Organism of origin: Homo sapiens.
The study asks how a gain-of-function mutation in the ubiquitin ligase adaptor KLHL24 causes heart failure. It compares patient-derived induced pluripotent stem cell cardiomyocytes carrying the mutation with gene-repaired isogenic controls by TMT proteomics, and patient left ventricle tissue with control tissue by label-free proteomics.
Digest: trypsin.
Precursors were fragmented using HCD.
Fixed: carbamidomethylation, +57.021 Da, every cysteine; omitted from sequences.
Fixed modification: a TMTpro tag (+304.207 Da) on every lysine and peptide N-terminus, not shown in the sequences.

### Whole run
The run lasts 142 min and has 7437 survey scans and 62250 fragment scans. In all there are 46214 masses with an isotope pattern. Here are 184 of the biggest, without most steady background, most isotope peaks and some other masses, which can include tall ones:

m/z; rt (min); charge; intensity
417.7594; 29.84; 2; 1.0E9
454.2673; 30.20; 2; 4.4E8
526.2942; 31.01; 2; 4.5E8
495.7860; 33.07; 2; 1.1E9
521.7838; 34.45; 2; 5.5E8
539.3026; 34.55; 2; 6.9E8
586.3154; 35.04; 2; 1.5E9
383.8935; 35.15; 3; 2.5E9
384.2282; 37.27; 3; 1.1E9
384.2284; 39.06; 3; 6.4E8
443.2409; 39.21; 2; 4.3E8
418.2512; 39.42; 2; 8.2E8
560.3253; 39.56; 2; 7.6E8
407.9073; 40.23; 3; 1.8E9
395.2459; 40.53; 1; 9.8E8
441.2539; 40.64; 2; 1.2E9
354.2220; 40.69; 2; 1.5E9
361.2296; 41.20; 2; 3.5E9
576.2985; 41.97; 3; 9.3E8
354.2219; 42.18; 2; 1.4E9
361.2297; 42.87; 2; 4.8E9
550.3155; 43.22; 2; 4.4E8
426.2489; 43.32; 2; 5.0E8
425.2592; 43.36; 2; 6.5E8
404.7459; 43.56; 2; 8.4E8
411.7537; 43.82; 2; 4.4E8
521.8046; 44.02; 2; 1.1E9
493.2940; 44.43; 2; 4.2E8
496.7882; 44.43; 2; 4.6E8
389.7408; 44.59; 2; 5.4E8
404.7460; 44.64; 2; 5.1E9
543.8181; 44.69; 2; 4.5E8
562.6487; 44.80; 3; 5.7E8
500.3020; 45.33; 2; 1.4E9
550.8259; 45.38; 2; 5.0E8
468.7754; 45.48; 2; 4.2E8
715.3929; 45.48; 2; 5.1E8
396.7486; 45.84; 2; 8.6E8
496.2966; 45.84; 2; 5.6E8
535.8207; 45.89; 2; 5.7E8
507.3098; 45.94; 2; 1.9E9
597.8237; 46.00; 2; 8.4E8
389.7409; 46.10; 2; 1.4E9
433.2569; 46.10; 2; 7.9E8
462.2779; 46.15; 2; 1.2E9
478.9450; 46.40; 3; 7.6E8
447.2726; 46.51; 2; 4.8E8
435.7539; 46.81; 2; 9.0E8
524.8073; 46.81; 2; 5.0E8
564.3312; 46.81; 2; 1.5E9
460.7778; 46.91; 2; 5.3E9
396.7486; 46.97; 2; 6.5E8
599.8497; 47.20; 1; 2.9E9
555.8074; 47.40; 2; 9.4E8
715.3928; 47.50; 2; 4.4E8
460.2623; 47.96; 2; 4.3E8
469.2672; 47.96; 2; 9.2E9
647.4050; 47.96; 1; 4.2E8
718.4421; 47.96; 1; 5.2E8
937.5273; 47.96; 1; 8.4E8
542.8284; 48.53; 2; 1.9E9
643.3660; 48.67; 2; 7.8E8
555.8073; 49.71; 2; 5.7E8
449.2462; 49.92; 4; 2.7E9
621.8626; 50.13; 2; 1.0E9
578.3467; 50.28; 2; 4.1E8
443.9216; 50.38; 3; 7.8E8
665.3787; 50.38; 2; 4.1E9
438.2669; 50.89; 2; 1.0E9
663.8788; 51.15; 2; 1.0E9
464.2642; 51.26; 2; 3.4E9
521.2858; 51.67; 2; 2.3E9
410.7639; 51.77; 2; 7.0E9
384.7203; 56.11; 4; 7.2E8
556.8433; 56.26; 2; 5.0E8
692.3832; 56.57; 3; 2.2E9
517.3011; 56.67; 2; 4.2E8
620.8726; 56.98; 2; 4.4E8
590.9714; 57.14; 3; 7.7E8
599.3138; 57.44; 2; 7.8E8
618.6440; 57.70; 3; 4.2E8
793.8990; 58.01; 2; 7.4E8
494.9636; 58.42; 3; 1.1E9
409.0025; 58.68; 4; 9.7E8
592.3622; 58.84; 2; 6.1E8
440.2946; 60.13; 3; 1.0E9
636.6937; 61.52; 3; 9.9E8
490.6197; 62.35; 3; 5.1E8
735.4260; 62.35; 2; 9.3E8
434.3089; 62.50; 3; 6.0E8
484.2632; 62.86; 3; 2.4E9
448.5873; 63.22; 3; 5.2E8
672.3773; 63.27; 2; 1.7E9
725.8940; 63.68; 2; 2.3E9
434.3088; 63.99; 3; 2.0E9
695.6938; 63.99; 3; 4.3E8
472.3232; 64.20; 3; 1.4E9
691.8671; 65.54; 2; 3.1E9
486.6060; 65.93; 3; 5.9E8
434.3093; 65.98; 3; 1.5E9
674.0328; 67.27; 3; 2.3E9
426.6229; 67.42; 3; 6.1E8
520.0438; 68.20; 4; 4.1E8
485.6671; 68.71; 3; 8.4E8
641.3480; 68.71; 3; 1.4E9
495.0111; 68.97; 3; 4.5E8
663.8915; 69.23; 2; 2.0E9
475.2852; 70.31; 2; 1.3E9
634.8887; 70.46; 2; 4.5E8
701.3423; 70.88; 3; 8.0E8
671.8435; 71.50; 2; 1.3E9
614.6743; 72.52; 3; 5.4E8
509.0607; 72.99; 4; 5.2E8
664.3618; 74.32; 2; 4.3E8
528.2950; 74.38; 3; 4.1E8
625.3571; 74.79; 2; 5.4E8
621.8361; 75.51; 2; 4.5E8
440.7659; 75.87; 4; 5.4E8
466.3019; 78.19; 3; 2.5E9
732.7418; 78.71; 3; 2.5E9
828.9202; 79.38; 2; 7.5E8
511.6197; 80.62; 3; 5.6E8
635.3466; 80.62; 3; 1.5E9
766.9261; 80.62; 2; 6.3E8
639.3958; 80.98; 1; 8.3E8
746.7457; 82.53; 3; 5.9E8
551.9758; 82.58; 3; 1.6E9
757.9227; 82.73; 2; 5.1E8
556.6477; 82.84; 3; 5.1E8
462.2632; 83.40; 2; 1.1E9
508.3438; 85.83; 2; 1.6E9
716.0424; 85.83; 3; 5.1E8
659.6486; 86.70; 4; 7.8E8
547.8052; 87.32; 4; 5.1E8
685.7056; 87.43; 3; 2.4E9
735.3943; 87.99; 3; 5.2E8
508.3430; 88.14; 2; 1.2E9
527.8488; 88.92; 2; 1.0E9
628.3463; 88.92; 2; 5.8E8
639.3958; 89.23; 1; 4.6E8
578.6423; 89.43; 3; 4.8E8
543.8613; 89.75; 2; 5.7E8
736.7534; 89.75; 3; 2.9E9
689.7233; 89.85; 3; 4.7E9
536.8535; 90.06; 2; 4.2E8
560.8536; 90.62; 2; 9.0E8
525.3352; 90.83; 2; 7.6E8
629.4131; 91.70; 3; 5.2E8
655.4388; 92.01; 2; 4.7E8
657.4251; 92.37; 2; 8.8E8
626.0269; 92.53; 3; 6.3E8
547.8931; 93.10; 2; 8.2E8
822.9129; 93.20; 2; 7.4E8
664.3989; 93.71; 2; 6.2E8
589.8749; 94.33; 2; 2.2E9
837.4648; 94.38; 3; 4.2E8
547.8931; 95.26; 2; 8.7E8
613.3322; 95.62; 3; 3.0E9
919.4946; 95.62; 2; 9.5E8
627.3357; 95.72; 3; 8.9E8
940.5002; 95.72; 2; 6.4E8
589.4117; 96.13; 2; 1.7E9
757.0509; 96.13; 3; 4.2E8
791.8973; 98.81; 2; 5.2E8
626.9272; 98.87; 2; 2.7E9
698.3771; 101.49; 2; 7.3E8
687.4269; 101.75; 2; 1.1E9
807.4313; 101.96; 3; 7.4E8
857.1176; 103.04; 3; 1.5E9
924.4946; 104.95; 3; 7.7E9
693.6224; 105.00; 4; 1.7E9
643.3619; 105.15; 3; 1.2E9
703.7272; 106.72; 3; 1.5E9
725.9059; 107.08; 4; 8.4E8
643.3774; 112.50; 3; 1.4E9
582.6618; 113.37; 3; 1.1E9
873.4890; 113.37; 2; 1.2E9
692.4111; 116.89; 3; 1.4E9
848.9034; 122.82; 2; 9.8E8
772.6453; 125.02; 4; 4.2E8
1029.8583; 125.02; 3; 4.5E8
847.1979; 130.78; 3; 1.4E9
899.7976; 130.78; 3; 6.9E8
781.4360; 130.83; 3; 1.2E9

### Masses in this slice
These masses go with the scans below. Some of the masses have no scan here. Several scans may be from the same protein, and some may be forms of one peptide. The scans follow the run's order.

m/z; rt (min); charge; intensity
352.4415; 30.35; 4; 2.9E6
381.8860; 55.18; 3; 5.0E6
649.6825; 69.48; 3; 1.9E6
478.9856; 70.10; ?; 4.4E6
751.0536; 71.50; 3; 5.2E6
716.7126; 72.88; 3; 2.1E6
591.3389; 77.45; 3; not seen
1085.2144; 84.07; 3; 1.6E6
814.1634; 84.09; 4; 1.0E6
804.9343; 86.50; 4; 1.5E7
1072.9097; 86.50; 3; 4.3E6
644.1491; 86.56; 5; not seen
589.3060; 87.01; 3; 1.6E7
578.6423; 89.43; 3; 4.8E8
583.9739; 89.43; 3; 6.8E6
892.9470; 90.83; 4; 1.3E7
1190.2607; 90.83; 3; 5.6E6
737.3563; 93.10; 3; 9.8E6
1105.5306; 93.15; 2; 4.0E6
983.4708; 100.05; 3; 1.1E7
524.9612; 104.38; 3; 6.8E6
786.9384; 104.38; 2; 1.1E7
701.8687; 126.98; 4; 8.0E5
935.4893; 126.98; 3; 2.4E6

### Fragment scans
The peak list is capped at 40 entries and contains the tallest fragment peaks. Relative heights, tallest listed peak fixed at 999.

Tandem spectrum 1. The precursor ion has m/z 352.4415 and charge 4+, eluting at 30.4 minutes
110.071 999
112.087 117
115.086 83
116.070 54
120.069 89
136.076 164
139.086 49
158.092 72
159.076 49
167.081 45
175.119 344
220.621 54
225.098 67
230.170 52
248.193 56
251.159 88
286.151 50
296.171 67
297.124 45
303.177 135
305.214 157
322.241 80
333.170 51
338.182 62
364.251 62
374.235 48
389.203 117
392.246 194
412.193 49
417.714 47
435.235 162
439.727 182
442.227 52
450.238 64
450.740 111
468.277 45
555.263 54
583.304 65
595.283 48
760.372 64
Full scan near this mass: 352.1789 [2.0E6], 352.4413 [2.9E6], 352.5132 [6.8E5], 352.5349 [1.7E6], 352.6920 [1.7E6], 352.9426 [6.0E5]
Ion assignments: 175.119 is y1+ +R; 338.182 is y2+ +Y; 435.235 is y3+ +P; 296.171 is y4++ +R; 389.203 is y6++ +GE; 439.727 is y7++ +T; 392.246 is b1+ +S; 158.092 is y1-NH3+; 760.372 is y6-NH3+; 364.251 is a1+; 159.076 is internal TG; 286.151 is internal ER; 110.071 is immonium H; 112.087 is immonium R-NH3; 136.076 is immonium Y; 305.214 is whole tag
Peptide call: SHTGERPYR [very high]
From: Zinc finger protein 768 (ZNF768, Q9H5H4) (or a close relative)

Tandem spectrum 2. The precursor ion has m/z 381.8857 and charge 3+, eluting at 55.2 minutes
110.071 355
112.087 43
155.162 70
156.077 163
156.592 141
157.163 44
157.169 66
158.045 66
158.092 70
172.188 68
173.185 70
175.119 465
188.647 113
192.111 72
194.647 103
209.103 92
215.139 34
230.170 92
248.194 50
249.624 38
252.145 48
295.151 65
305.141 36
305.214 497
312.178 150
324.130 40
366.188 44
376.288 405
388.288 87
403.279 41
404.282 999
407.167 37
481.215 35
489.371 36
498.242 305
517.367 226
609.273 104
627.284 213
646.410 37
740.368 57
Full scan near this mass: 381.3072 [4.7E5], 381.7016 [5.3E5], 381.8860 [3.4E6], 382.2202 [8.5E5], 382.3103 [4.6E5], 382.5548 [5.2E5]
Ion assignments: 175.119 is y1+ +R; 312.178 is y2+ +H; 156.592 is y2++; 192.111 is y3++ +A; 498.242 is y4+ +D; 249.624 is y4++; 627.284 is y5+ +E; 740.368 is y6+ +L; 404.282 is b1+ +V; 517.367 is b2+ +L; 646.410 is b3+ +E; 158.092 is y1-NH3+; 295.151 is y2-NH3+; 366.188 is y3-NH3+; 481.215 is y4-NH3+; 609.273 is y5-H2O+; 305.141 is y5-H2O++; 376.288 is a1+; 489.371 is a2+; 209.103 is internal AH; 324.130 is internal DAH; 110.071 is immonium H; 112.087 is immonium R-NH3; 305.214 is whole tag
Peptide call: VLEDAHR [very high]
From: Uncharacterized protein C1orf50 (C1orf50, Q9BV19)

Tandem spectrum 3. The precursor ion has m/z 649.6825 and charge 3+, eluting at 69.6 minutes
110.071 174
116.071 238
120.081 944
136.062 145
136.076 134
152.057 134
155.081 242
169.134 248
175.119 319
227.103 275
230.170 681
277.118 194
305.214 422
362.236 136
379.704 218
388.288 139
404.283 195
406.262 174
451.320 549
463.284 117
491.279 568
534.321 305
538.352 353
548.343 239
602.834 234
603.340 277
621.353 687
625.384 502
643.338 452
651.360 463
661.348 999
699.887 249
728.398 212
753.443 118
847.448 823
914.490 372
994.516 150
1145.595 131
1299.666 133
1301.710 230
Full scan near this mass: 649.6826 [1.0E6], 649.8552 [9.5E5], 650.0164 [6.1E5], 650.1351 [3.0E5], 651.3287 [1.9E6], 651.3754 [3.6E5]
Ion assignments: 451.320 is y1+ +K; 538.352 is y2+ +S; 625.384 is y3+ +S; 753.443 is y4+ +Q; 406.262 is b1+ +T; 534.321 is b2+ +Q; 621.353 is b3+ +S; 847.448 is b5+ +PE; 994.516 is b6+ +F; 603.340 is b3-H2O+; 120.081 is immonium F; 305.214 is whole tag
Peptide call: TQSPEFEAQSSK [very high]
From: Zinc finger protein 768 (ZNF768, Q9H5H4)

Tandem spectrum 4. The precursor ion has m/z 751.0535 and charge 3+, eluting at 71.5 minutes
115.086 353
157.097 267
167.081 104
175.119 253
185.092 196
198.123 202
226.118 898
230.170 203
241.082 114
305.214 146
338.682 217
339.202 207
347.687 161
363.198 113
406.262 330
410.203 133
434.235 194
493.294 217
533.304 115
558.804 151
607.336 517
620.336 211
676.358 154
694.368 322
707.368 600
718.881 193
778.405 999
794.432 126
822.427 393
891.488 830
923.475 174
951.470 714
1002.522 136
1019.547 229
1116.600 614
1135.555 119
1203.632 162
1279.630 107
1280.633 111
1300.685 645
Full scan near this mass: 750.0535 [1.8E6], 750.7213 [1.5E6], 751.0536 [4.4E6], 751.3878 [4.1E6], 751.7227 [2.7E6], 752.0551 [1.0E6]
Ion assignments: 175.119 is y1+ +R; 363.198 is y3+ +ST; 434.235 is y4+ +A; 533.304 is y5+ +V; 620.336 is y6+ +S; 707.368 is y7+ +S; 778.405 is y8+ +A; 891.488 is y9+ +L; 1019.547 is y10+ +Q; 1116.600 is y11+ +P; 558.804 is y11++; 1203.632 is y12+ +S; 1300.685 is y13+ +P; 406.262 is b1+ +T; 493.294 is b2+ +S; 607.336 is b3+ +N; 694.368 is b4+ +S; 822.427 is b5+ +Q; 951.470 is b6+ +E; 1135.555 is b8+ +PS; 1002.522 is y10-NH3+; 676.358 is b4-H2O+; 794.432 is a5+; 923.475 is a6+; 157.097 is internal PS-CO; 167.081 is internal PS-H2O; 185.092 is internal PS; 198.123 is internal PQ-CO; 226.118 is internal PQ; 339.202 is internal PQL; 410.203 is internal PSPQ; 305.214 is whole tag
Peptide call: TSNSQEPSPQLASSVASTR [very high]
From: Isoform 6 of PDZ and LIM domain protein 5 (PDLIM5, Q96HC4-6)

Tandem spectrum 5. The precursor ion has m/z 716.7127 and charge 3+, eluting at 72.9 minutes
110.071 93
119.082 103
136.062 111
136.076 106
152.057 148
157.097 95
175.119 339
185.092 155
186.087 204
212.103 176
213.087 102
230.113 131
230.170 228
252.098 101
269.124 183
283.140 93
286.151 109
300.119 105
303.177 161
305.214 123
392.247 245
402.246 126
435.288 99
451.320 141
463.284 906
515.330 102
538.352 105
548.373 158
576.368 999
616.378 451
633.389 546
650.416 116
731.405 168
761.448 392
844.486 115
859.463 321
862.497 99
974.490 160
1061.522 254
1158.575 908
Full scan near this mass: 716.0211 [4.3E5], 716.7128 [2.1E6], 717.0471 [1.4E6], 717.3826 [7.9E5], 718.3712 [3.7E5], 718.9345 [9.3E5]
Ion assignments: 175.119 is y1+ +R; 303.177 is y2+ +Q; 402.246 is y3+ +V; 515.330 is y4+ +L; 616.378 is y5+ +T; 731.405 is y6+ +D; 859.463 is y7+ +Q; 974.490 is y8+ +D; 1061.522 is y9+ +S; 1158.575 is y10+ +P; 392.247 is b1+ +S; 463.284 is b2+ +A; 576.368 is b3+ +L; 633.389 is b4+ +G; 761.448 is b5+ +Q; 862.497 is b6+ +T; 286.151 is y2-NH3+; 844.486 is b6-H2O+; 435.288 is a2+; 548.373 is a3+; 157.097 is internal PS-CO; 185.092 is internal PS; 186.087 is internal GQ; 212.103 is internal QT-H2O; 230.113 is internal QT; 300.119 is internal PSD; 305.214 is whole tag
Peptide call: SALGQTQPSDQDTLVQR [very high]
From: Isoform 6 of PDZ and LIM domain protein 5 (PDLIM5, Q96HC4-6) (or a close relative)

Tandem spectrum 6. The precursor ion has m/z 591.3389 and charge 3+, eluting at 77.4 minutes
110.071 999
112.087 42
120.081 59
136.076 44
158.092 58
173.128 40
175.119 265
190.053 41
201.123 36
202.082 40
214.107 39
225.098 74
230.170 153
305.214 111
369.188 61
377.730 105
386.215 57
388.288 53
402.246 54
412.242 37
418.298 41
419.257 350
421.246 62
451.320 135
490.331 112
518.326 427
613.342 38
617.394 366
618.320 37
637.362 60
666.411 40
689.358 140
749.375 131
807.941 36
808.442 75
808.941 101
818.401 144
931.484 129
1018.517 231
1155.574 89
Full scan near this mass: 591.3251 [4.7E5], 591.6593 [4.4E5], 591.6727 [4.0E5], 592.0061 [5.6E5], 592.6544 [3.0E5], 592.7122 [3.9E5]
Ion assignments: 175.119 is y1+ +R; 386.215 is y3+ +PN; 613.342 is y5+ +NI; 637.362 is b8++; 158.092 is y1-NH3+; 369.188 is y3-NH3+; 112.087 is immonium R-NH3; 305.214 is whole tag
Peptide call: RLVEEEVNIPNR [moderate]
From: Methionine adenosyltransferase 2 subunit beta (MAT2B, Q9NZL9), if the peptide is right

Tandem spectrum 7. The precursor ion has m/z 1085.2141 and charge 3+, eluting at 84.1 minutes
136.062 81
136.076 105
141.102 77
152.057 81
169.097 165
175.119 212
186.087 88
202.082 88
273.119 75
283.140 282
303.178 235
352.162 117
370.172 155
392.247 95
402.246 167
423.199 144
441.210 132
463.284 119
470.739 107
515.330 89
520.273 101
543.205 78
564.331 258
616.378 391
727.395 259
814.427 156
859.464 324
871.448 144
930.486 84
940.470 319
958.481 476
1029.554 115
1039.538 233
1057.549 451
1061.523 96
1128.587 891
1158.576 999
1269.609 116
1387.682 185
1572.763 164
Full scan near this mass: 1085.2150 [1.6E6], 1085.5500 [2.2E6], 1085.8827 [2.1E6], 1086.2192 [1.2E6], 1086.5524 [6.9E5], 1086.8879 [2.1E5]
Relative to scan 5, this peptide measures about 1105.50 Da heavier. The peaks in common include that scan's y1+, y2+, y3+, y4+, y5+, y7+, y9+ and y10+.
Ion assignments: 175.119 is y1+ +R; 303.178 is y2+ +Q; 402.246 is y3+ +V; 515.330 is y4+ +L; 616.378 is y5+ +T; 859.464 is y7+ +QD; 1061.523 is y9+ +SD; 1158.576 is y10+ +P; 1387.682 is y12+ +TQ; 1572.763 is y14+ +GQ; 392.247 is b1+ +S; 463.284 is b2+ +A; 564.331 is b3+ +T; 727.395 is b4+ +Y; 814.427 is b5+ +S; 871.448 is b6+ +G; 958.481 is b7+ +S; 1057.549 is b8+ +V; 1128.587 is b9+ +A; 1269.609 is y11-NH3+; 940.470 is b7-H2O+; 1039.538 is b8-H2O+; 930.486 is a7+; 1029.554 is a8+; 141.102 is internal AP-CO; 169.097 is internal AP; 186.087 is internal AN; 202.082 is internal NS; 273.119 is internal ANS; 283.140 is internal PAN; 370.172 is internal PANS; 441.210 is internal PANSA; 543.205 is internal PSDQD; 136.076 is immonium Y
Peptide call: SATYSGSVAPANSALGQTQPSDQDTLVQR [very high]
From: Isoform 6 of PDZ and LIM domain protein 5 (PDLIM5, Q96HC4-6) (or a close relative)

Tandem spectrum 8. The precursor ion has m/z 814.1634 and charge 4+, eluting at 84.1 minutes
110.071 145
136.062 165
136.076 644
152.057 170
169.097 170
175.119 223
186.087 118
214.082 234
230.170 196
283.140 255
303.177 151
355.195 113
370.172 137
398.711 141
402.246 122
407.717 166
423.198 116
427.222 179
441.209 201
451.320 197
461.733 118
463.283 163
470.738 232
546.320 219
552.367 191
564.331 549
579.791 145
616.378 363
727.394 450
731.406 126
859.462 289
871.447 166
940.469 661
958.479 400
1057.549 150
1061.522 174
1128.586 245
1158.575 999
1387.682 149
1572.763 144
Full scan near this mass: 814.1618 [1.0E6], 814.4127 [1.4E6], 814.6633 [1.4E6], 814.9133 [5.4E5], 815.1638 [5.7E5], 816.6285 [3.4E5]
Same neutral mass as scan 7, in a different charge state and at about the same time. The peaks in common include that scan's y2+, y3+, y5+, y7+, y9+, y10+, y12+ and y14+.
Ion assignments: 175.119 is y1+ +R; 303.177 is y2+ +Q; 402.246 is y3+ +V; 616.378 is y5+ +TL; 731.406 is y6+ +D; 859.462 is y7+ +Q; 1061.522 is y9+ +SD; 1158.575 is y10+ +P; 579.791 is y10++; 1387.682 is y12+ +TQ; 1572.763 is y14+ +GQ; 463.283 is b2+ +SA; 564.331 is b3+ +T; 727.394 is b4+ +Y; 871.447 is b6+ +SG; 958.479 is b7+ +S; 1057.549 is b8+ +V; 1128.586 is b9+ +A; 546.320 is b3-H2O+; 940.469 is b7-H2O+; 169.097 is internal AP; 186.087 is internal AN; 283.140 is internal PAN; 355.195 is internal SVAP; 370.172 is internal PANS; 441.209 is internal PANSA; 136.076 is immonium Y
Peptide call: SATYSGSVAPANSALGQTQPSDQDTLVQR [very high]
From: Isoform 6 of PDZ and LIM domain protein 5 (PDLIM5, Q96HC4-6) (or a close relative)

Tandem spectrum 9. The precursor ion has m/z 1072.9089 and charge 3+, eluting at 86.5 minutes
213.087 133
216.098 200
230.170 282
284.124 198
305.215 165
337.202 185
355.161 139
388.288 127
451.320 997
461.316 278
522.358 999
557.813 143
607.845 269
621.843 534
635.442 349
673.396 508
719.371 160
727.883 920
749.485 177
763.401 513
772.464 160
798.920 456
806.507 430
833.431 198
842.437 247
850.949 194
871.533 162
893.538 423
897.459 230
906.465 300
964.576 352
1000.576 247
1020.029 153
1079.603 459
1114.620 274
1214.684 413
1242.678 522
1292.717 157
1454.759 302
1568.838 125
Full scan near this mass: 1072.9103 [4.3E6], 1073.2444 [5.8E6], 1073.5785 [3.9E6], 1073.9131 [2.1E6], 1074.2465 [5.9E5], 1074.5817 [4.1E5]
Ion assignments: 451.320 is y1+ +K; 522.358 is y2+ +A; 635.442 is y3+ +L; 749.485 is y4+ +N; 806.507 is y5+ +G; 893.538 is y6+ +S; 964.576 is y7+ +A; 1079.603 is y8+ +D; 1292.717 is y10+ +NV; 461.316 is b1+ +R; 673.396 is b3+ +PD; 337.202 is b3++; 772.464 is b4+ +V; 871.533 is b5+ +V; 1000.576 is b6+ +E; 1114.620 is b7+ +N; 557.813 is b7++; 1242.678 is b8+ +Q; 621.843 is b8++; 1454.759 is b10+ +PD; 727.883 is b10++; 763.401 is b11++ +A; 798.920 is b12++ +A; 842.437 is b13++ +S; 906.465 is b14++ +Q; 1020.029 is b16++ +LN; 719.371 is b10-NH3++; 833.431 is b13-H2O++; 897.459 is b14-H2O++; 1214.684 is a8+; 213.087 is internal PD; 216.098 is internal SQ; 284.124 is internal PDA; 355.161 is internal PDAA; 305.215 is whole tag
Peptide call: RPDVVENQPDAASQLNVDASGNLAK [very high]
From: Methionine adenosyltransferase 2 subunit beta (MAT2B, Q9NZL9)

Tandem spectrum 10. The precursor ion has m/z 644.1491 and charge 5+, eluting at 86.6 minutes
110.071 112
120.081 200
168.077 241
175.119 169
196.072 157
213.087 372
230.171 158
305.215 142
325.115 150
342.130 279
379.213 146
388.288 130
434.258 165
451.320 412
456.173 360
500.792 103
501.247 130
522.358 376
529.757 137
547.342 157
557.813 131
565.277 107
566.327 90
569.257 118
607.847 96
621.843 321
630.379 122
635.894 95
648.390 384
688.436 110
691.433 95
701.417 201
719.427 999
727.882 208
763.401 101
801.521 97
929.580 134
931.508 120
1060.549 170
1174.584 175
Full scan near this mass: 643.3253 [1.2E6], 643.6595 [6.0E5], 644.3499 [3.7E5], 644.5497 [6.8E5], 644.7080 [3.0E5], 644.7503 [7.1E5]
Same neutral mass as scan 9, at another charge and at about the same time. Shared peaks include scan 9's b7++, b8++, b10++, b11++, y1+ and y2+.
Ion assignments: 451.320 is y1+ +K; 522.358 is y2+ +A; 500.792 is b6++; 557.813 is b7++ +N; 621.843 is b8++ +Q; 727.882 is b10++ +PD; 763.401 is b11++ +A; 1060.549 is b17-H2O++; 305.215 is whole tag
Peptide call: RPDVVENQPDAASQLNVDASGNLAK [high]
From: Methionine adenosyltransferase 2 subunit beta (MAT2B, Q9NZL9)

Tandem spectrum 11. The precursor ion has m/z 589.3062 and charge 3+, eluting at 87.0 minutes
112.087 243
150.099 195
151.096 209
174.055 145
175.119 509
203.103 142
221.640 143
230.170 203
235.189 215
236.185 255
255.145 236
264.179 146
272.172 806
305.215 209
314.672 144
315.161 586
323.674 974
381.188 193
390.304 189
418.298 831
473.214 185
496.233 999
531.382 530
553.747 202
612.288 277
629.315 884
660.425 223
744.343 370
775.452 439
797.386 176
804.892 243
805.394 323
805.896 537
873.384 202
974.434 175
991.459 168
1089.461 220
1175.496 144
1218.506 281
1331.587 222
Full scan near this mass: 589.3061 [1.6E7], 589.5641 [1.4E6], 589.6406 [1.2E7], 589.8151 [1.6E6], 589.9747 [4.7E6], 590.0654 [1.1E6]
Ion assignments: 175.119 is y1+ +R; 272.172 is y2+ +P; 323.674 is y4++ +W[Dioxidation]R; 381.188 is y5++ +D; 991.459 is y7+ +TE; 496.233 is y7++; 553.747 is y8++ +D; 418.298 is b1+ +L; 531.382 is b2+ +I; 660.425 is b3+ +E; 775.452 is b4+ +D; 255.145 is y2-NH3+; 629.315 is y4-NH3+; 315.161 is y4-NH3++; 744.343 is y5-NH3+; 873.384 is y6-NH3+; 974.434 is y7-NH3+; 1089.461 is y8-NH3+; 1218.506 is y9-NH3+; 1331.587 is y10-NH3+; 390.304 is a1+; 112.087 is immonium R-NH3; 305.215 is whole tag
Peptide call: LIEDTEDW[Dioxidation]RPR [high]
From: Isoform 6 of PDZ and LIM domain protein 5 (PDLIM5, Q96HC4-6) (or a close relative)

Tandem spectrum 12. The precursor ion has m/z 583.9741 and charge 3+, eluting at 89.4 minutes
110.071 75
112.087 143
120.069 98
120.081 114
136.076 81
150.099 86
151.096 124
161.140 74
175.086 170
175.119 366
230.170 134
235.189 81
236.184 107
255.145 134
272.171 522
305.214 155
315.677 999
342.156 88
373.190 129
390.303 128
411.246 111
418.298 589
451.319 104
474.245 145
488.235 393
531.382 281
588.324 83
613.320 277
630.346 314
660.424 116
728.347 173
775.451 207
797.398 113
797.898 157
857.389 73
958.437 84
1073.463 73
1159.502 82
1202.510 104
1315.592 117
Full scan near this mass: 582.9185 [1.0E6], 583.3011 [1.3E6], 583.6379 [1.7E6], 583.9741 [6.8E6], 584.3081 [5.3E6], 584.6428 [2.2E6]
Compared with scan 11, the neutral mass is about 16.00 Da lighter. The peaks in common include that scan's b1+, b2+, b3+, b4+, y1+ and y2+. Moved by the same mass, divided by the ion's charge: scan 11's y4++ to 315.677, y5++ to 373.190, y7++ to 488.235.
Ion assignments: 175.119 is y1+ +R; 272.171 is y2+ +P; 630.346 is y4+ +W[Oxidation]R; 315.677 is y4++; 373.190 is y5++ +D; 488.235 is y7++ +TE; 418.298 is b1+ +L; 531.382 is b2+ +I; 660.424 is b3+ +E; 775.451 is b4+ +D; 255.145 is y2-NH3+; 411.246 is y3-NH3+; 613.320 is y4-NH3+; 728.347 is y5-NH3+; 857.389 is y6-NH3+; 958.437 is y7-NH3+; 1073.463 is y8-NH3+; 1202.510 is y9-NH3+; 1315.592 is y10-NH3+; 390.303 is a1+; 112.087 is immonium R-NH3; 305.214 is whole tag
Peptide call: LIEDTEDW[Oxidation]RPR [moderate]
From: Isoform 6 of PDZ and LIM domain protein 5 (PDLIM5, Q96HC4-6) (or a close relative), if the peptide is right

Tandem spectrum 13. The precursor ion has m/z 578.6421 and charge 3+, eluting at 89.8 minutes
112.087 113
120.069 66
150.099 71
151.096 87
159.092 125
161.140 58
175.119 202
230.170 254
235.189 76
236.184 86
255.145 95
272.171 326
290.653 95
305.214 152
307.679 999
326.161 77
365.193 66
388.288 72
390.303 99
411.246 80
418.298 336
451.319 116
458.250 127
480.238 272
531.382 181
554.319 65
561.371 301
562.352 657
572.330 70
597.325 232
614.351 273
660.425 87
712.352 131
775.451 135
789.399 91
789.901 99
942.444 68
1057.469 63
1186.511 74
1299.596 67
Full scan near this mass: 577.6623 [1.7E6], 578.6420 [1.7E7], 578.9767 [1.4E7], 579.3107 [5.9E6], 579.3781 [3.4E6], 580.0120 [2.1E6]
Compared with scan 11, this peptide measures about 31.99 Da lighter. Shared peaks include scan 11's b1+, b2+, b3+, b4+, y1+ and y2+. Moved by the same mass, divided by the ion's charge: scan 11's y4++ to 307.679, y5++ to 365.193, y7++ to 480.238.
Ion assignments: 175.119 is y1+ +R; 272.171 is y2+ +P; 614.351 is y4+ +WR; 307.679 is y4++; 365.193 is y5++ +D; 480.238 is y7++ +TE; 418.298 is b1+ +L; 531.382 is b2+ +I; 660.425 is b3+ +E; 775.451 is b4+ +D; 255.145 is y2-NH3+; 411.246 is y3-NH3+; 597.325 is y4-NH3+; 712.352 is y5-NH3+; 942.444 is y7-NH3+; 1057.469 is y8-NH3+; 1186.511 is y9-NH3+; 1299.596 is y10-NH3+; 390.303 is a1+; 112.087 is immonium R-NH3; 159.092 is immonium W; 305.214 is whole tag
Peptide call: LIEDTEDWRPR [very high]
From: Isoform 6 of PDZ and LIM domain protein 5 (PDLIM5, Q96HC4-6) (or a close relative)

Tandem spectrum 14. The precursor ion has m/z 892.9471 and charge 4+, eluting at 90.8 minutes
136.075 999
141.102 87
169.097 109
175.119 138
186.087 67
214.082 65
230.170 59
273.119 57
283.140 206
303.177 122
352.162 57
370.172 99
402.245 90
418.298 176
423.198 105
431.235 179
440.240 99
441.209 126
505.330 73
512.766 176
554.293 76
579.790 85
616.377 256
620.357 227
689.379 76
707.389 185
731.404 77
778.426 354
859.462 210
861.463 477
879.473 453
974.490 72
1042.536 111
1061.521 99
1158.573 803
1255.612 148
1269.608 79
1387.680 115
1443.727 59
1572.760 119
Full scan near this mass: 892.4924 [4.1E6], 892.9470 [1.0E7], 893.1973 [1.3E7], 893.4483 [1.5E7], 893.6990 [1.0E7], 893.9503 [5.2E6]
Relative to scan 8, the neutral mass is about 315.13 Da heavier. Recurring here: that scan's y5+, y6+, y7+, y9+, y10+, y10++, y12+ and y14+. Moved by the same mass: scan 8's b2+ to 778.426 (b5+ here), b3+ to 879.473 (b6+ here), b4+ to 1042.536 (b7+ here), b9+ to 1443.727 (b12+ here).
Ion assignments: 175.119 is y1+ +R; 303.177 is y2+ +Q; 402.245 is y3+ +V; 616.377 is y5+ +TL; 731.404 is y6+ +D; 859.462 is y7+ +Q; 974.490 is y8+ +D; 1061.521 is y9+ +S; 1158.573 is y10+ +P; 579.790 is y10++; 1387.680 is y12+ +TQ; 1572.760 is y14+ +GQ; 418.298 is b1+ +I; 505.330 is b2+ +S; 620.357 is b3+ +N[Deamidated]; 707.389 is b4+ +S; 778.426 is b5+ +A; 879.473 is b6+ +T; 1042.536 is b7+ +Y; 1443.727 is b12+; 1269.608 is y11-NH3+; 689.379 is b4-H2O+; 861.463 is b6-H2O+; 1255.612 is b10-H2O+; 141.102 is internal AP-CO; 169.097 is internal AP; 186.087 is internal AN; 273.119 is internal ANS; 283.140 is internal PAN; 370.172 is internal PANS; 441.209 is internal PANSA; 554.293 is internal PANSAL; 136.075 is immonium Y
Peptide call: ISN[Deamidated]SATYSGSVAPANSALGQTQPSDQDTLVQR [very high]
From: Isoform 6 of PDZ and LIM domain protein 5 (PDLIM5, Q96HC4-6) (or a close relative)

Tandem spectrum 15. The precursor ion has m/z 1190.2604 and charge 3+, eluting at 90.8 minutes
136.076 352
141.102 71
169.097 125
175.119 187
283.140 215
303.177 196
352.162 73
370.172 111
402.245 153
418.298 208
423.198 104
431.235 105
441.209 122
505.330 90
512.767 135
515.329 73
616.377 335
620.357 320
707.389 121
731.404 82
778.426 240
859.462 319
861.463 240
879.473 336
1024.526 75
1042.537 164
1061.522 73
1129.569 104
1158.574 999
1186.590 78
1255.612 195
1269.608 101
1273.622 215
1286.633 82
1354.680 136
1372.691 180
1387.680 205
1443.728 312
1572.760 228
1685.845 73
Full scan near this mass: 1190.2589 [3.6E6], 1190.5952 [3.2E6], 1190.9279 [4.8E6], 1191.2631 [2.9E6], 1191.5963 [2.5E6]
Same neutral mass as scan 14, in a different charge state and at about the same time. Shared peaks include that scan's y3+, y5+, y6+, y7+, y9+, y10+, y12+ and y14+.
Ion assignments: 175.119 is y1+ +R; 303.177 is y2+ +Q; 402.245 is y3+ +V; 515.329 is y4+ +L; 616.377 is y5+ +T; 731.404 is y6+ +D; 859.462 is y7+ +Q; 1061.522 is y9+ +SD; 1158.574 is y10+ +P; 1286.633 is y11+ +Q; 1387.680 is y12+ +T; 1572.760 is y14+ +GQ; 1685.845 is y15+ +L; 418.298 is b1+ +I; 505.330 is b2+ +S; 620.357 is b3+ +N[Deamidated]; 707.389 is b4+ +S; 778.426 is b5+ +A; 879.473 is b6+ +T; 1042.537 is b7+ +Y; 1129.569 is b8+ +S; 1186.590 is b9+ +G; 1273.622 is b10+ +S; 1372.691 is b11+ +V; 1443.728 is b12+ +A; 1269.608 is y11-NH3+; 861.463 is b6-H2O+; 1024.526 is b7-H2O+; 1255.612 is b10-H2O+; 1354.680 is b11-H2O+; 141.102 is internal AP-CO; 169.097 is internal AP; 283.140 is internal PAN; 370.172 is internal PANS; 441.209 is internal PANSA; 136.076 is immonium Y
Peptide call: ISN[Deamidated]SATYSGSVAPANSALGQTQPSDQDTLVQR [very high]
From: Isoform 6 of PDZ and LIM domain protein 5 (PDLIM5, Q96HC4-6) (or a close relative)

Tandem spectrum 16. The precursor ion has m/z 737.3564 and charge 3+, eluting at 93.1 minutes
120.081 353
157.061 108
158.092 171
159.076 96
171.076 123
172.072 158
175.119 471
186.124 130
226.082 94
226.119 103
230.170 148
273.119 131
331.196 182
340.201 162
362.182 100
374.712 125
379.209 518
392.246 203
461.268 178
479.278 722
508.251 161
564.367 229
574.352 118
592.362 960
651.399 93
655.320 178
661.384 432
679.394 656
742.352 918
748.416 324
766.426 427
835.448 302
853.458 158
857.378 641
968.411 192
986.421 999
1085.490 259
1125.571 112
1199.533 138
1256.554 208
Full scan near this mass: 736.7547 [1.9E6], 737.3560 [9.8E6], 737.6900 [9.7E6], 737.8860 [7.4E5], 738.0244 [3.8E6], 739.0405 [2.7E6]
Ion assignments: 175.119 is y1+ +R; 379.209 is y3+ +GF; 508.251 is y4+ +E; 655.320 is y5+ +F; 742.352 is y6+ +S; 857.378 is y7+ +D; 986.421 is y8+ +E; 1085.490 is y9+ +V; 1199.533 is y10+ +N; 1256.554 is y11+ +G; 392.246 is b1+ +S; 479.278 is b2+ +S; 592.362 is b3+ +L; 679.394 is b4+ +S; 766.426 is b5+ +S; 853.458 is b6+ +S; 1125.571 is b9+ +TGN; 158.092 is y1-NH3+; 362.182 is y3-NH3+; 968.411 is y8-H2O+; 461.268 is b2-H2O+; 574.352 is b3-H2O+; 661.384 is b4-H2O+; 748.416 is b5-H2O+; 835.448 is b6-H2O+; 564.367 is a3+; 651.399 is a4+; 159.076 is internal TG; 172.072 is internal GN; 273.119 is internal TGN; 120.081 is immonium F
Peptide call: SSLSSSTGNVEDSFEGFR [very high]
From: Isoform 6 of PDZ and LIM domain protein 5 (PDLIM5, Q96HC4-6)

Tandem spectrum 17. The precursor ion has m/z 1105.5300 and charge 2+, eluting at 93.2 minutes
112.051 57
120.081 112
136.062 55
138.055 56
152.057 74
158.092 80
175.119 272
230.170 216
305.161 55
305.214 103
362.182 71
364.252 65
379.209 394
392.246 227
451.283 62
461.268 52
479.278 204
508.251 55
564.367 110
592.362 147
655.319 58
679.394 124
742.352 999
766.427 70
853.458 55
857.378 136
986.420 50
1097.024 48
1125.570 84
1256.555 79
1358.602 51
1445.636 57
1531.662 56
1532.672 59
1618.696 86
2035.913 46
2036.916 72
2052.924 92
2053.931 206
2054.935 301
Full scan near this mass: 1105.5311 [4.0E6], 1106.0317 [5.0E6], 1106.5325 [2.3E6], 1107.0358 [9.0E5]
The same neutral mass as scan 16, in a different charge state and at about the same time. Recurring here: scan 16's y1+, y3+, y4+, y5+, y6+, y7+, y8+ and y11+.
Ion assignments: 175.119 is y1+ +R; 379.209 is y3+ +GF; 508.251 is y4+ +E; 655.319 is y5+ +F; 742.352 is y6+ +S; 857.378 is y7+ +D; 986.420 is y8+ +E; 1256.555 is y11+ +GNV; 1531.662 is y14+ +SST; 1618.696 is y15+ +S; 392.246 is b1+ +S; 479.278 is b2+ +S; 592.362 is b3+ +L; 679.394 is b4+ +S; 766.427 is b5+ +S; 853.458 is b6+ +S; 1125.570 is b9+ +TGN; 158.092 is y1-NH3+; 305.161 is y2-NH3+; 362.182 is y3-NH3+; 461.268 is b2-H2O+; 364.252 is a1+; 451.283 is a2+; 564.367 is a3+; 1097.024 is precursor-NH3++; 120.081 is immonium F; 305.214 is whole tag; 1532.672 is y14+ iso1
Peptide call: SSLSSSTGNVEDSFEGFR [very high]
From: Isoform 6 of PDZ and LIM domain protein 5 (PDLIM5, Q96HC4-6)

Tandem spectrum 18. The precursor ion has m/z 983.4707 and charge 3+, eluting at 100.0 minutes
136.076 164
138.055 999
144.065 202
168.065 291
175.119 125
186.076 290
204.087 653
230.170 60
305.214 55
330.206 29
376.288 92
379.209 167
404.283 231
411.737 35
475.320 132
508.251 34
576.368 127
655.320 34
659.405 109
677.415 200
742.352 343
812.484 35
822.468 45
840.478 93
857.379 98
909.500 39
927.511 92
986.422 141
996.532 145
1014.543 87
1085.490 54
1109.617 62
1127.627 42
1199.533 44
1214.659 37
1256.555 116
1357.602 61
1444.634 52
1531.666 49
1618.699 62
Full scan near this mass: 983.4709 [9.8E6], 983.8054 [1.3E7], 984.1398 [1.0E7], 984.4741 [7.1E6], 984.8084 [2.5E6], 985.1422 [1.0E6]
Ion assignments: none made
Peptide call: none found

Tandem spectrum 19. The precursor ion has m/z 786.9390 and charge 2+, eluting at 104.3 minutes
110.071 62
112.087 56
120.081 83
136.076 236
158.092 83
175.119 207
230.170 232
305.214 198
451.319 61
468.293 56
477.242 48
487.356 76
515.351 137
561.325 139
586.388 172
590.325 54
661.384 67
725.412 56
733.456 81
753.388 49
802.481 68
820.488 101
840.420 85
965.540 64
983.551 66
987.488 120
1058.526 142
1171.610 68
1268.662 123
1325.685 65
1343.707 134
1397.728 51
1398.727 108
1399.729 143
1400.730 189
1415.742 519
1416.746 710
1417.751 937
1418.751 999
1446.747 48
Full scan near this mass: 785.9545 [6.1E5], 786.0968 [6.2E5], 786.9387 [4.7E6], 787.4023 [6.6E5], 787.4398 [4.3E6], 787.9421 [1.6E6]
Ion assignments: 175.119 is y1+ +R; 477.242 is y4+ +QSS; 590.325 is y5+ +L; 753.388 is y6+ +Y; 840.420 is y7+ +S; 987.488 is y8+ +F; 1058.526 is y9+ +A; 1171.610 is y10+ +L; 515.351 is b2+ +PL; 586.388 is b3+ +A; 733.456 is b4+ +F; 820.488 is b5+ +S; 983.551 is b6+ +Y; 158.092 is y1-NH3+; 802.481 is b5-H2O+; 965.540 is b6-H2O+; 487.356 is a2+; 112.087 is immonium R-NH3; 120.081 is immonium F; 136.076 is immonium Y; 305.214 is whole tag
Peptide call: PLAFSYLQSSR [very high]
From: Isoform 6 of PDZ and LIM domain protein 5 (PDLIM5, Q96HC4-6)

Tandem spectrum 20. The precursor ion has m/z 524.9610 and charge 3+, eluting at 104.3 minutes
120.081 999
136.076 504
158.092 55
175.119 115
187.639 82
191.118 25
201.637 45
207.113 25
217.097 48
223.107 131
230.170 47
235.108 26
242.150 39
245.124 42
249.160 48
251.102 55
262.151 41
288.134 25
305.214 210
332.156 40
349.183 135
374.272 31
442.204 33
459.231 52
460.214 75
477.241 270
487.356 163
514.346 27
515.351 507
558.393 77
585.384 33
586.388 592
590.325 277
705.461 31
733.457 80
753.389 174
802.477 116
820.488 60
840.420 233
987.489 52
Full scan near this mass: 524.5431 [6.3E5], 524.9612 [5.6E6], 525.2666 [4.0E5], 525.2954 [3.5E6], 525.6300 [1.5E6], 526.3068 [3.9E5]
The same neutral mass as scan 19, in a different charge state and at about the same time. The peaks in common include that scan's b4+, b5+, y1+, y4+, y5+, y6+, y7+ and y8+.
Ion assignments: 175.119 is y1+ +R; 262.151 is y2+ +S; 349.183 is y3+ +S; 477.241 is y4+ +Q; 590.325 is y5+ +L; 753.389 is y6+ +Y; 840.420 is y7+ +S; 987.489 is y8+ +F; 515.351 is b2+ +PL; 586.388 is b3+ +A; 733.457 is b4+ +F; 820.488 is b5+ +S; 158.092 is y1-NH3+; 245.124 is y2-NH3+; 332.156 is y3-NH3+; 459.231 is y4-H2O+; 460.214 is y4-NH3+; 802.477 is b5-H2O+; 374.272 is a1+; 487.356 is a2+; 558.393 is a3+; 705.461 is a4+; 207.113 is internal FS-CO; 217.097 is internal FS-H2O; 223.107 is internal SY-CO; 235.108 is internal FS; 242.150 is internal LQ; 251.102 is internal SY; 120.081 is immonium F; 136.076 is immonium Y; 305.214 is whole tag
Peptide call: PLAFSYLQSSR [very high]
From: Isoform 6 of PDZ and LIM domain protein 5 (PDLIM5, Q96HC4-6)

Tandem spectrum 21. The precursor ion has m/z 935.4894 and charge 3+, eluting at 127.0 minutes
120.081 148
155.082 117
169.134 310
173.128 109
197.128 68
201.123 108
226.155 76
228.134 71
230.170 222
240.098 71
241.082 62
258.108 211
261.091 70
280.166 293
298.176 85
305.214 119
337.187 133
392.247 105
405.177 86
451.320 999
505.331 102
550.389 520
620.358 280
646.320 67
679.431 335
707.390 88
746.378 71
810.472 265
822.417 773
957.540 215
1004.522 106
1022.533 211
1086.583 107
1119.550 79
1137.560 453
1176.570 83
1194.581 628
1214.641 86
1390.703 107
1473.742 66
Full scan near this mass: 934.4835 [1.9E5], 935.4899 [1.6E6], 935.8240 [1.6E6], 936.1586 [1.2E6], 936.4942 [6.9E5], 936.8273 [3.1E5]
Ion assignments: 451.320 is y1+ +K; 550.389 is y2+ +V; 679.431 is y3+ +E; 810.472 is y4+ +M; 957.540 is y5+ +F; 1086.583 is y6+ +E; 1214.641 is y7+ +Q; 392.247 is b1+ +S; 505.331 is b2+ +L; 620.358 is b3+ +D; 707.390 is b4+ +S; 822.417 is b5+ +D; 1022.533 is b7+ +LS; 1137.560 is b8+ +D; 1194.581 is b9+ +G; 1390.703 is b11+ +PV; 1004.522 is b7-H2O+; 1119.550 is b8-H2O+; 1176.570 is b9-H2O+; 1473.742 is b12-H2O+; 155.082 is internal GP; 169.134 is internal PV-CO; 173.128 is internal LS-CO; 197.128 is internal PV; 201.123 is internal LS; 228.134 is internal VQ; 240.098 is internal QE-H2O; 258.108 is internal QE; 261.091 is internal ME; 280.166 is internal PVT-H2O; 298.176 is internal PVT; 405.177 is internal QEF; 120.081 is immonium F; 305.214 is whole tag
Peptide call: SLDSDLSDGPVTVQEFMEVK [very high]
From: ARF GTPase-activating protein GIT2 (GIT2, Q14161)

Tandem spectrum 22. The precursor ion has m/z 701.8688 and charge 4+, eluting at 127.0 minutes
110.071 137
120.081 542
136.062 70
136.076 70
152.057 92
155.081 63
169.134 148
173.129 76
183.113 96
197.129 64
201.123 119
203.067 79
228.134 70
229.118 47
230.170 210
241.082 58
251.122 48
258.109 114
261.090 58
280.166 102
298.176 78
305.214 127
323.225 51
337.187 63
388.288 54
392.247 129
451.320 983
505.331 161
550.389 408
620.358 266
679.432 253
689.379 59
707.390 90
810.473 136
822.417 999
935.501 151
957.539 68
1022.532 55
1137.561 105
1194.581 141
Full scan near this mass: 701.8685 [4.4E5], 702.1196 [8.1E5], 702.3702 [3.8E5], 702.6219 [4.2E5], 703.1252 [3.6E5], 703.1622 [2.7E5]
Same neutral mass as scan 21, in a different charge state and at about the same time. Recurring here: scan 21's b7+, b8+, b9+, y1+, y2+, y3+, y4+ and y5+.
Ion assignments: 451.320 is y1+ +K; 550.389 is y2+ +V; 679.432 is y3+ +E; 810.473 is y4+ +M; 957.539 is y5+ +F; 392.247 is b1+ +S; 505.331 is b2+ +L; 620.358 is b3+ +D; 707.390 is b4+ +S; 822.417 is b5+ +D; 935.501 is b6+ +L; 1022.532 is b7+ +S; 1137.561 is b8+ +D; 1194.581 is b9+ +G; 689.379 is b4-H2O+; 155.081 is internal GP; 169.134 is internal PV-CO; 173.129 is internal LS-CO; 183.113 is internal LS-H2O; 197.129 is internal PV; 201.123 is internal LS; 203.067 is internal DS; 228.134 is internal VQ; 229.118 is internal LD; 258.109 is internal QE; 261.090 is internal ME; 280.166 is internal PVT-H2O; 298.176 is internal PVT; 120.081 is immonium F; 305.214 is whole tag
Peptide call: SLDSDLSDGPVTVQEFMEVK [very high]
From: ARF GTPase-activating protein GIT2 (GIT2, Q14161)

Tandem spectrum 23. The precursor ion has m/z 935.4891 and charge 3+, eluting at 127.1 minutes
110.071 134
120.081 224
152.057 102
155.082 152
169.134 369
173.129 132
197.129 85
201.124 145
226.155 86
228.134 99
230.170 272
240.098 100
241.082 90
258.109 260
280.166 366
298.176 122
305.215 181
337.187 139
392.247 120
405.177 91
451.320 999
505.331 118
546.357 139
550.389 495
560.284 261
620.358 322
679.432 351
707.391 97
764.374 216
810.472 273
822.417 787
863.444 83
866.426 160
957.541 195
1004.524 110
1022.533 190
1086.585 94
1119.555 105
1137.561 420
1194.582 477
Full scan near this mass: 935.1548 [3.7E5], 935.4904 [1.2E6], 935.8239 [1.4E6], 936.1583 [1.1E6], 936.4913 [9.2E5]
The same neutral mass as scan 22, at another charge and at about the same time. The peaks in common include scan 22's b7+, b8+, b9+, y1+, y2+, y3+, y4+ and y5+.
Ion assignments: 451.320 is y1+ +K; 550.389 is y2+ +V; 679.432 is y3+ +E; 810.472 is y4+ +M; 957.541 is y5+ +F; 1086.585 is y6+ +E; 392.247 is b1+ +S; 505.331 is b2+ +L; 620.358 is b3+ +D; 707.391 is b4+ +S; 822.417 is b5+ +D; 1022.533 is b7+ +LS; 1137.561 is b8+ +D; 1194.582 is b9+ +G; 1004.524 is b7-H2O+; 1119.555 is b8-H2O+; 155.082 is internal GP; 169.134 is internal PV-CO; 173.129 is internal LS-CO; 197.129 is internal PV; 201.124 is internal LS; 228.134 is internal VQ; 240.098 is internal QE-H2O; 258.109 is internal QE; 280.166 is internal PVT-H2O; 298.176 is internal PVT; 405.177 is internal QEF; 120.081 is immonium F; 305.215 is whole tag
Peptide call: SLDSDLSDGPVTVQEFMEVK [very high]
From: ARF GTPase-activating protein GIT2 (GIT2, Q14161)

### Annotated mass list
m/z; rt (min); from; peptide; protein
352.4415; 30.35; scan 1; SHTGERPYR; ZNF768 (or a close relative)
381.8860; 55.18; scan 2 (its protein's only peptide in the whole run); VLEDAHR; C1orf50 (rests on one peptide)
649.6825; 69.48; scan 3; TQSPEFEAQSSK; ZNF768
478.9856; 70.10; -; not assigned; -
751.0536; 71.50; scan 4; TSNSQEPSPQLASSVASTR; PDLIM5
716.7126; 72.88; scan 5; SALGQTQPSDQDTLVQR; PDLIM5 (or a close relative)
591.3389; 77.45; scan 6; RLVEEEVNIPNR (uncertain); MAT2B, if the peptide is right
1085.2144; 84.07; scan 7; SATYSGSVAPANSALGQTQPSDQDTLVQR; PDLIM5 (or a close relative)
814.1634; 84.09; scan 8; SATYSGSVAPANSALGQTQPSDQDTLVQR; PDLIM5 (or a close relative)
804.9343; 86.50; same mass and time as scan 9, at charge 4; RPDVVENQPDAASQLNVDASGNLAK; MAT2B
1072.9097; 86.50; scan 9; RPDVVENQPDAASQLNVDASGNLAK; MAT2B
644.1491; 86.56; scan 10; RPDVVENQPDAASQLNVDASGNLAK; MAT2B
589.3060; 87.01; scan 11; LIEDTEDW[Dioxidation]RPR; PDLIM5 (or a close relative)
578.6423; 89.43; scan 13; LIEDTEDWRPR; PDLIM5 (or a close relative)
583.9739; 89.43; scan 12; LIEDTEDW[Oxidation]RPR (uncertain); PDLIM5 (or a close relative), if the peptide is right
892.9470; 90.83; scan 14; ISN[Deamidated]SATYSGSVAPANSALGQTQPSDQDTLVQR; PDLIM5 (or a close relative)
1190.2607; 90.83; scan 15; ISN[Deamidated]SATYSGSVAPANSALGQTQPSDQDTLVQR; PDLIM5 (or a close relative)
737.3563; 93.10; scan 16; SSLSSSTGNVEDSFEGFR; PDLIM5
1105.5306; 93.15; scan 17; SSLSSSTGNVEDSFEGFR; PDLIM5
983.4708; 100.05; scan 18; not assigned; -
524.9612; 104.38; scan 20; PLAFSYLQSSR; PDLIM5
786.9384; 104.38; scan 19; PLAFSYLQSSR; PDLIM5
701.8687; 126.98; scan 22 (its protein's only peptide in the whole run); SLDSDLSDGPVTVQEFMEVK; GIT2 (rests on one peptide)
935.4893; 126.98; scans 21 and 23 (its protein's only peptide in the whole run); SLDSDLSDGPVTVQEFMEVK; GIT2 (rests on one peptide)

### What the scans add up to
- Scans 1 and 3: 2 peptides of Zinc finger protein 768 (ZNF768, Q9H5H4). These scans cover residues 158-169 and 478-486 of its 540 residues. 1 of the peptides could also come from a close relative.
- Scans 4, 5, 7, 8, 11, 13, 14, 15, 16, 17, 19 and 20: 7 peptides of Isoform 6 of PDZ and LIM domain protein 5 (PDLIM5, Q96HC4-6). These scans cover residues 161-171, 243-260, 314-324, 335-353 and 405-436 of its 625 residues. 4 of the peptides could also come from a close relative. Scan 12 may belong here too.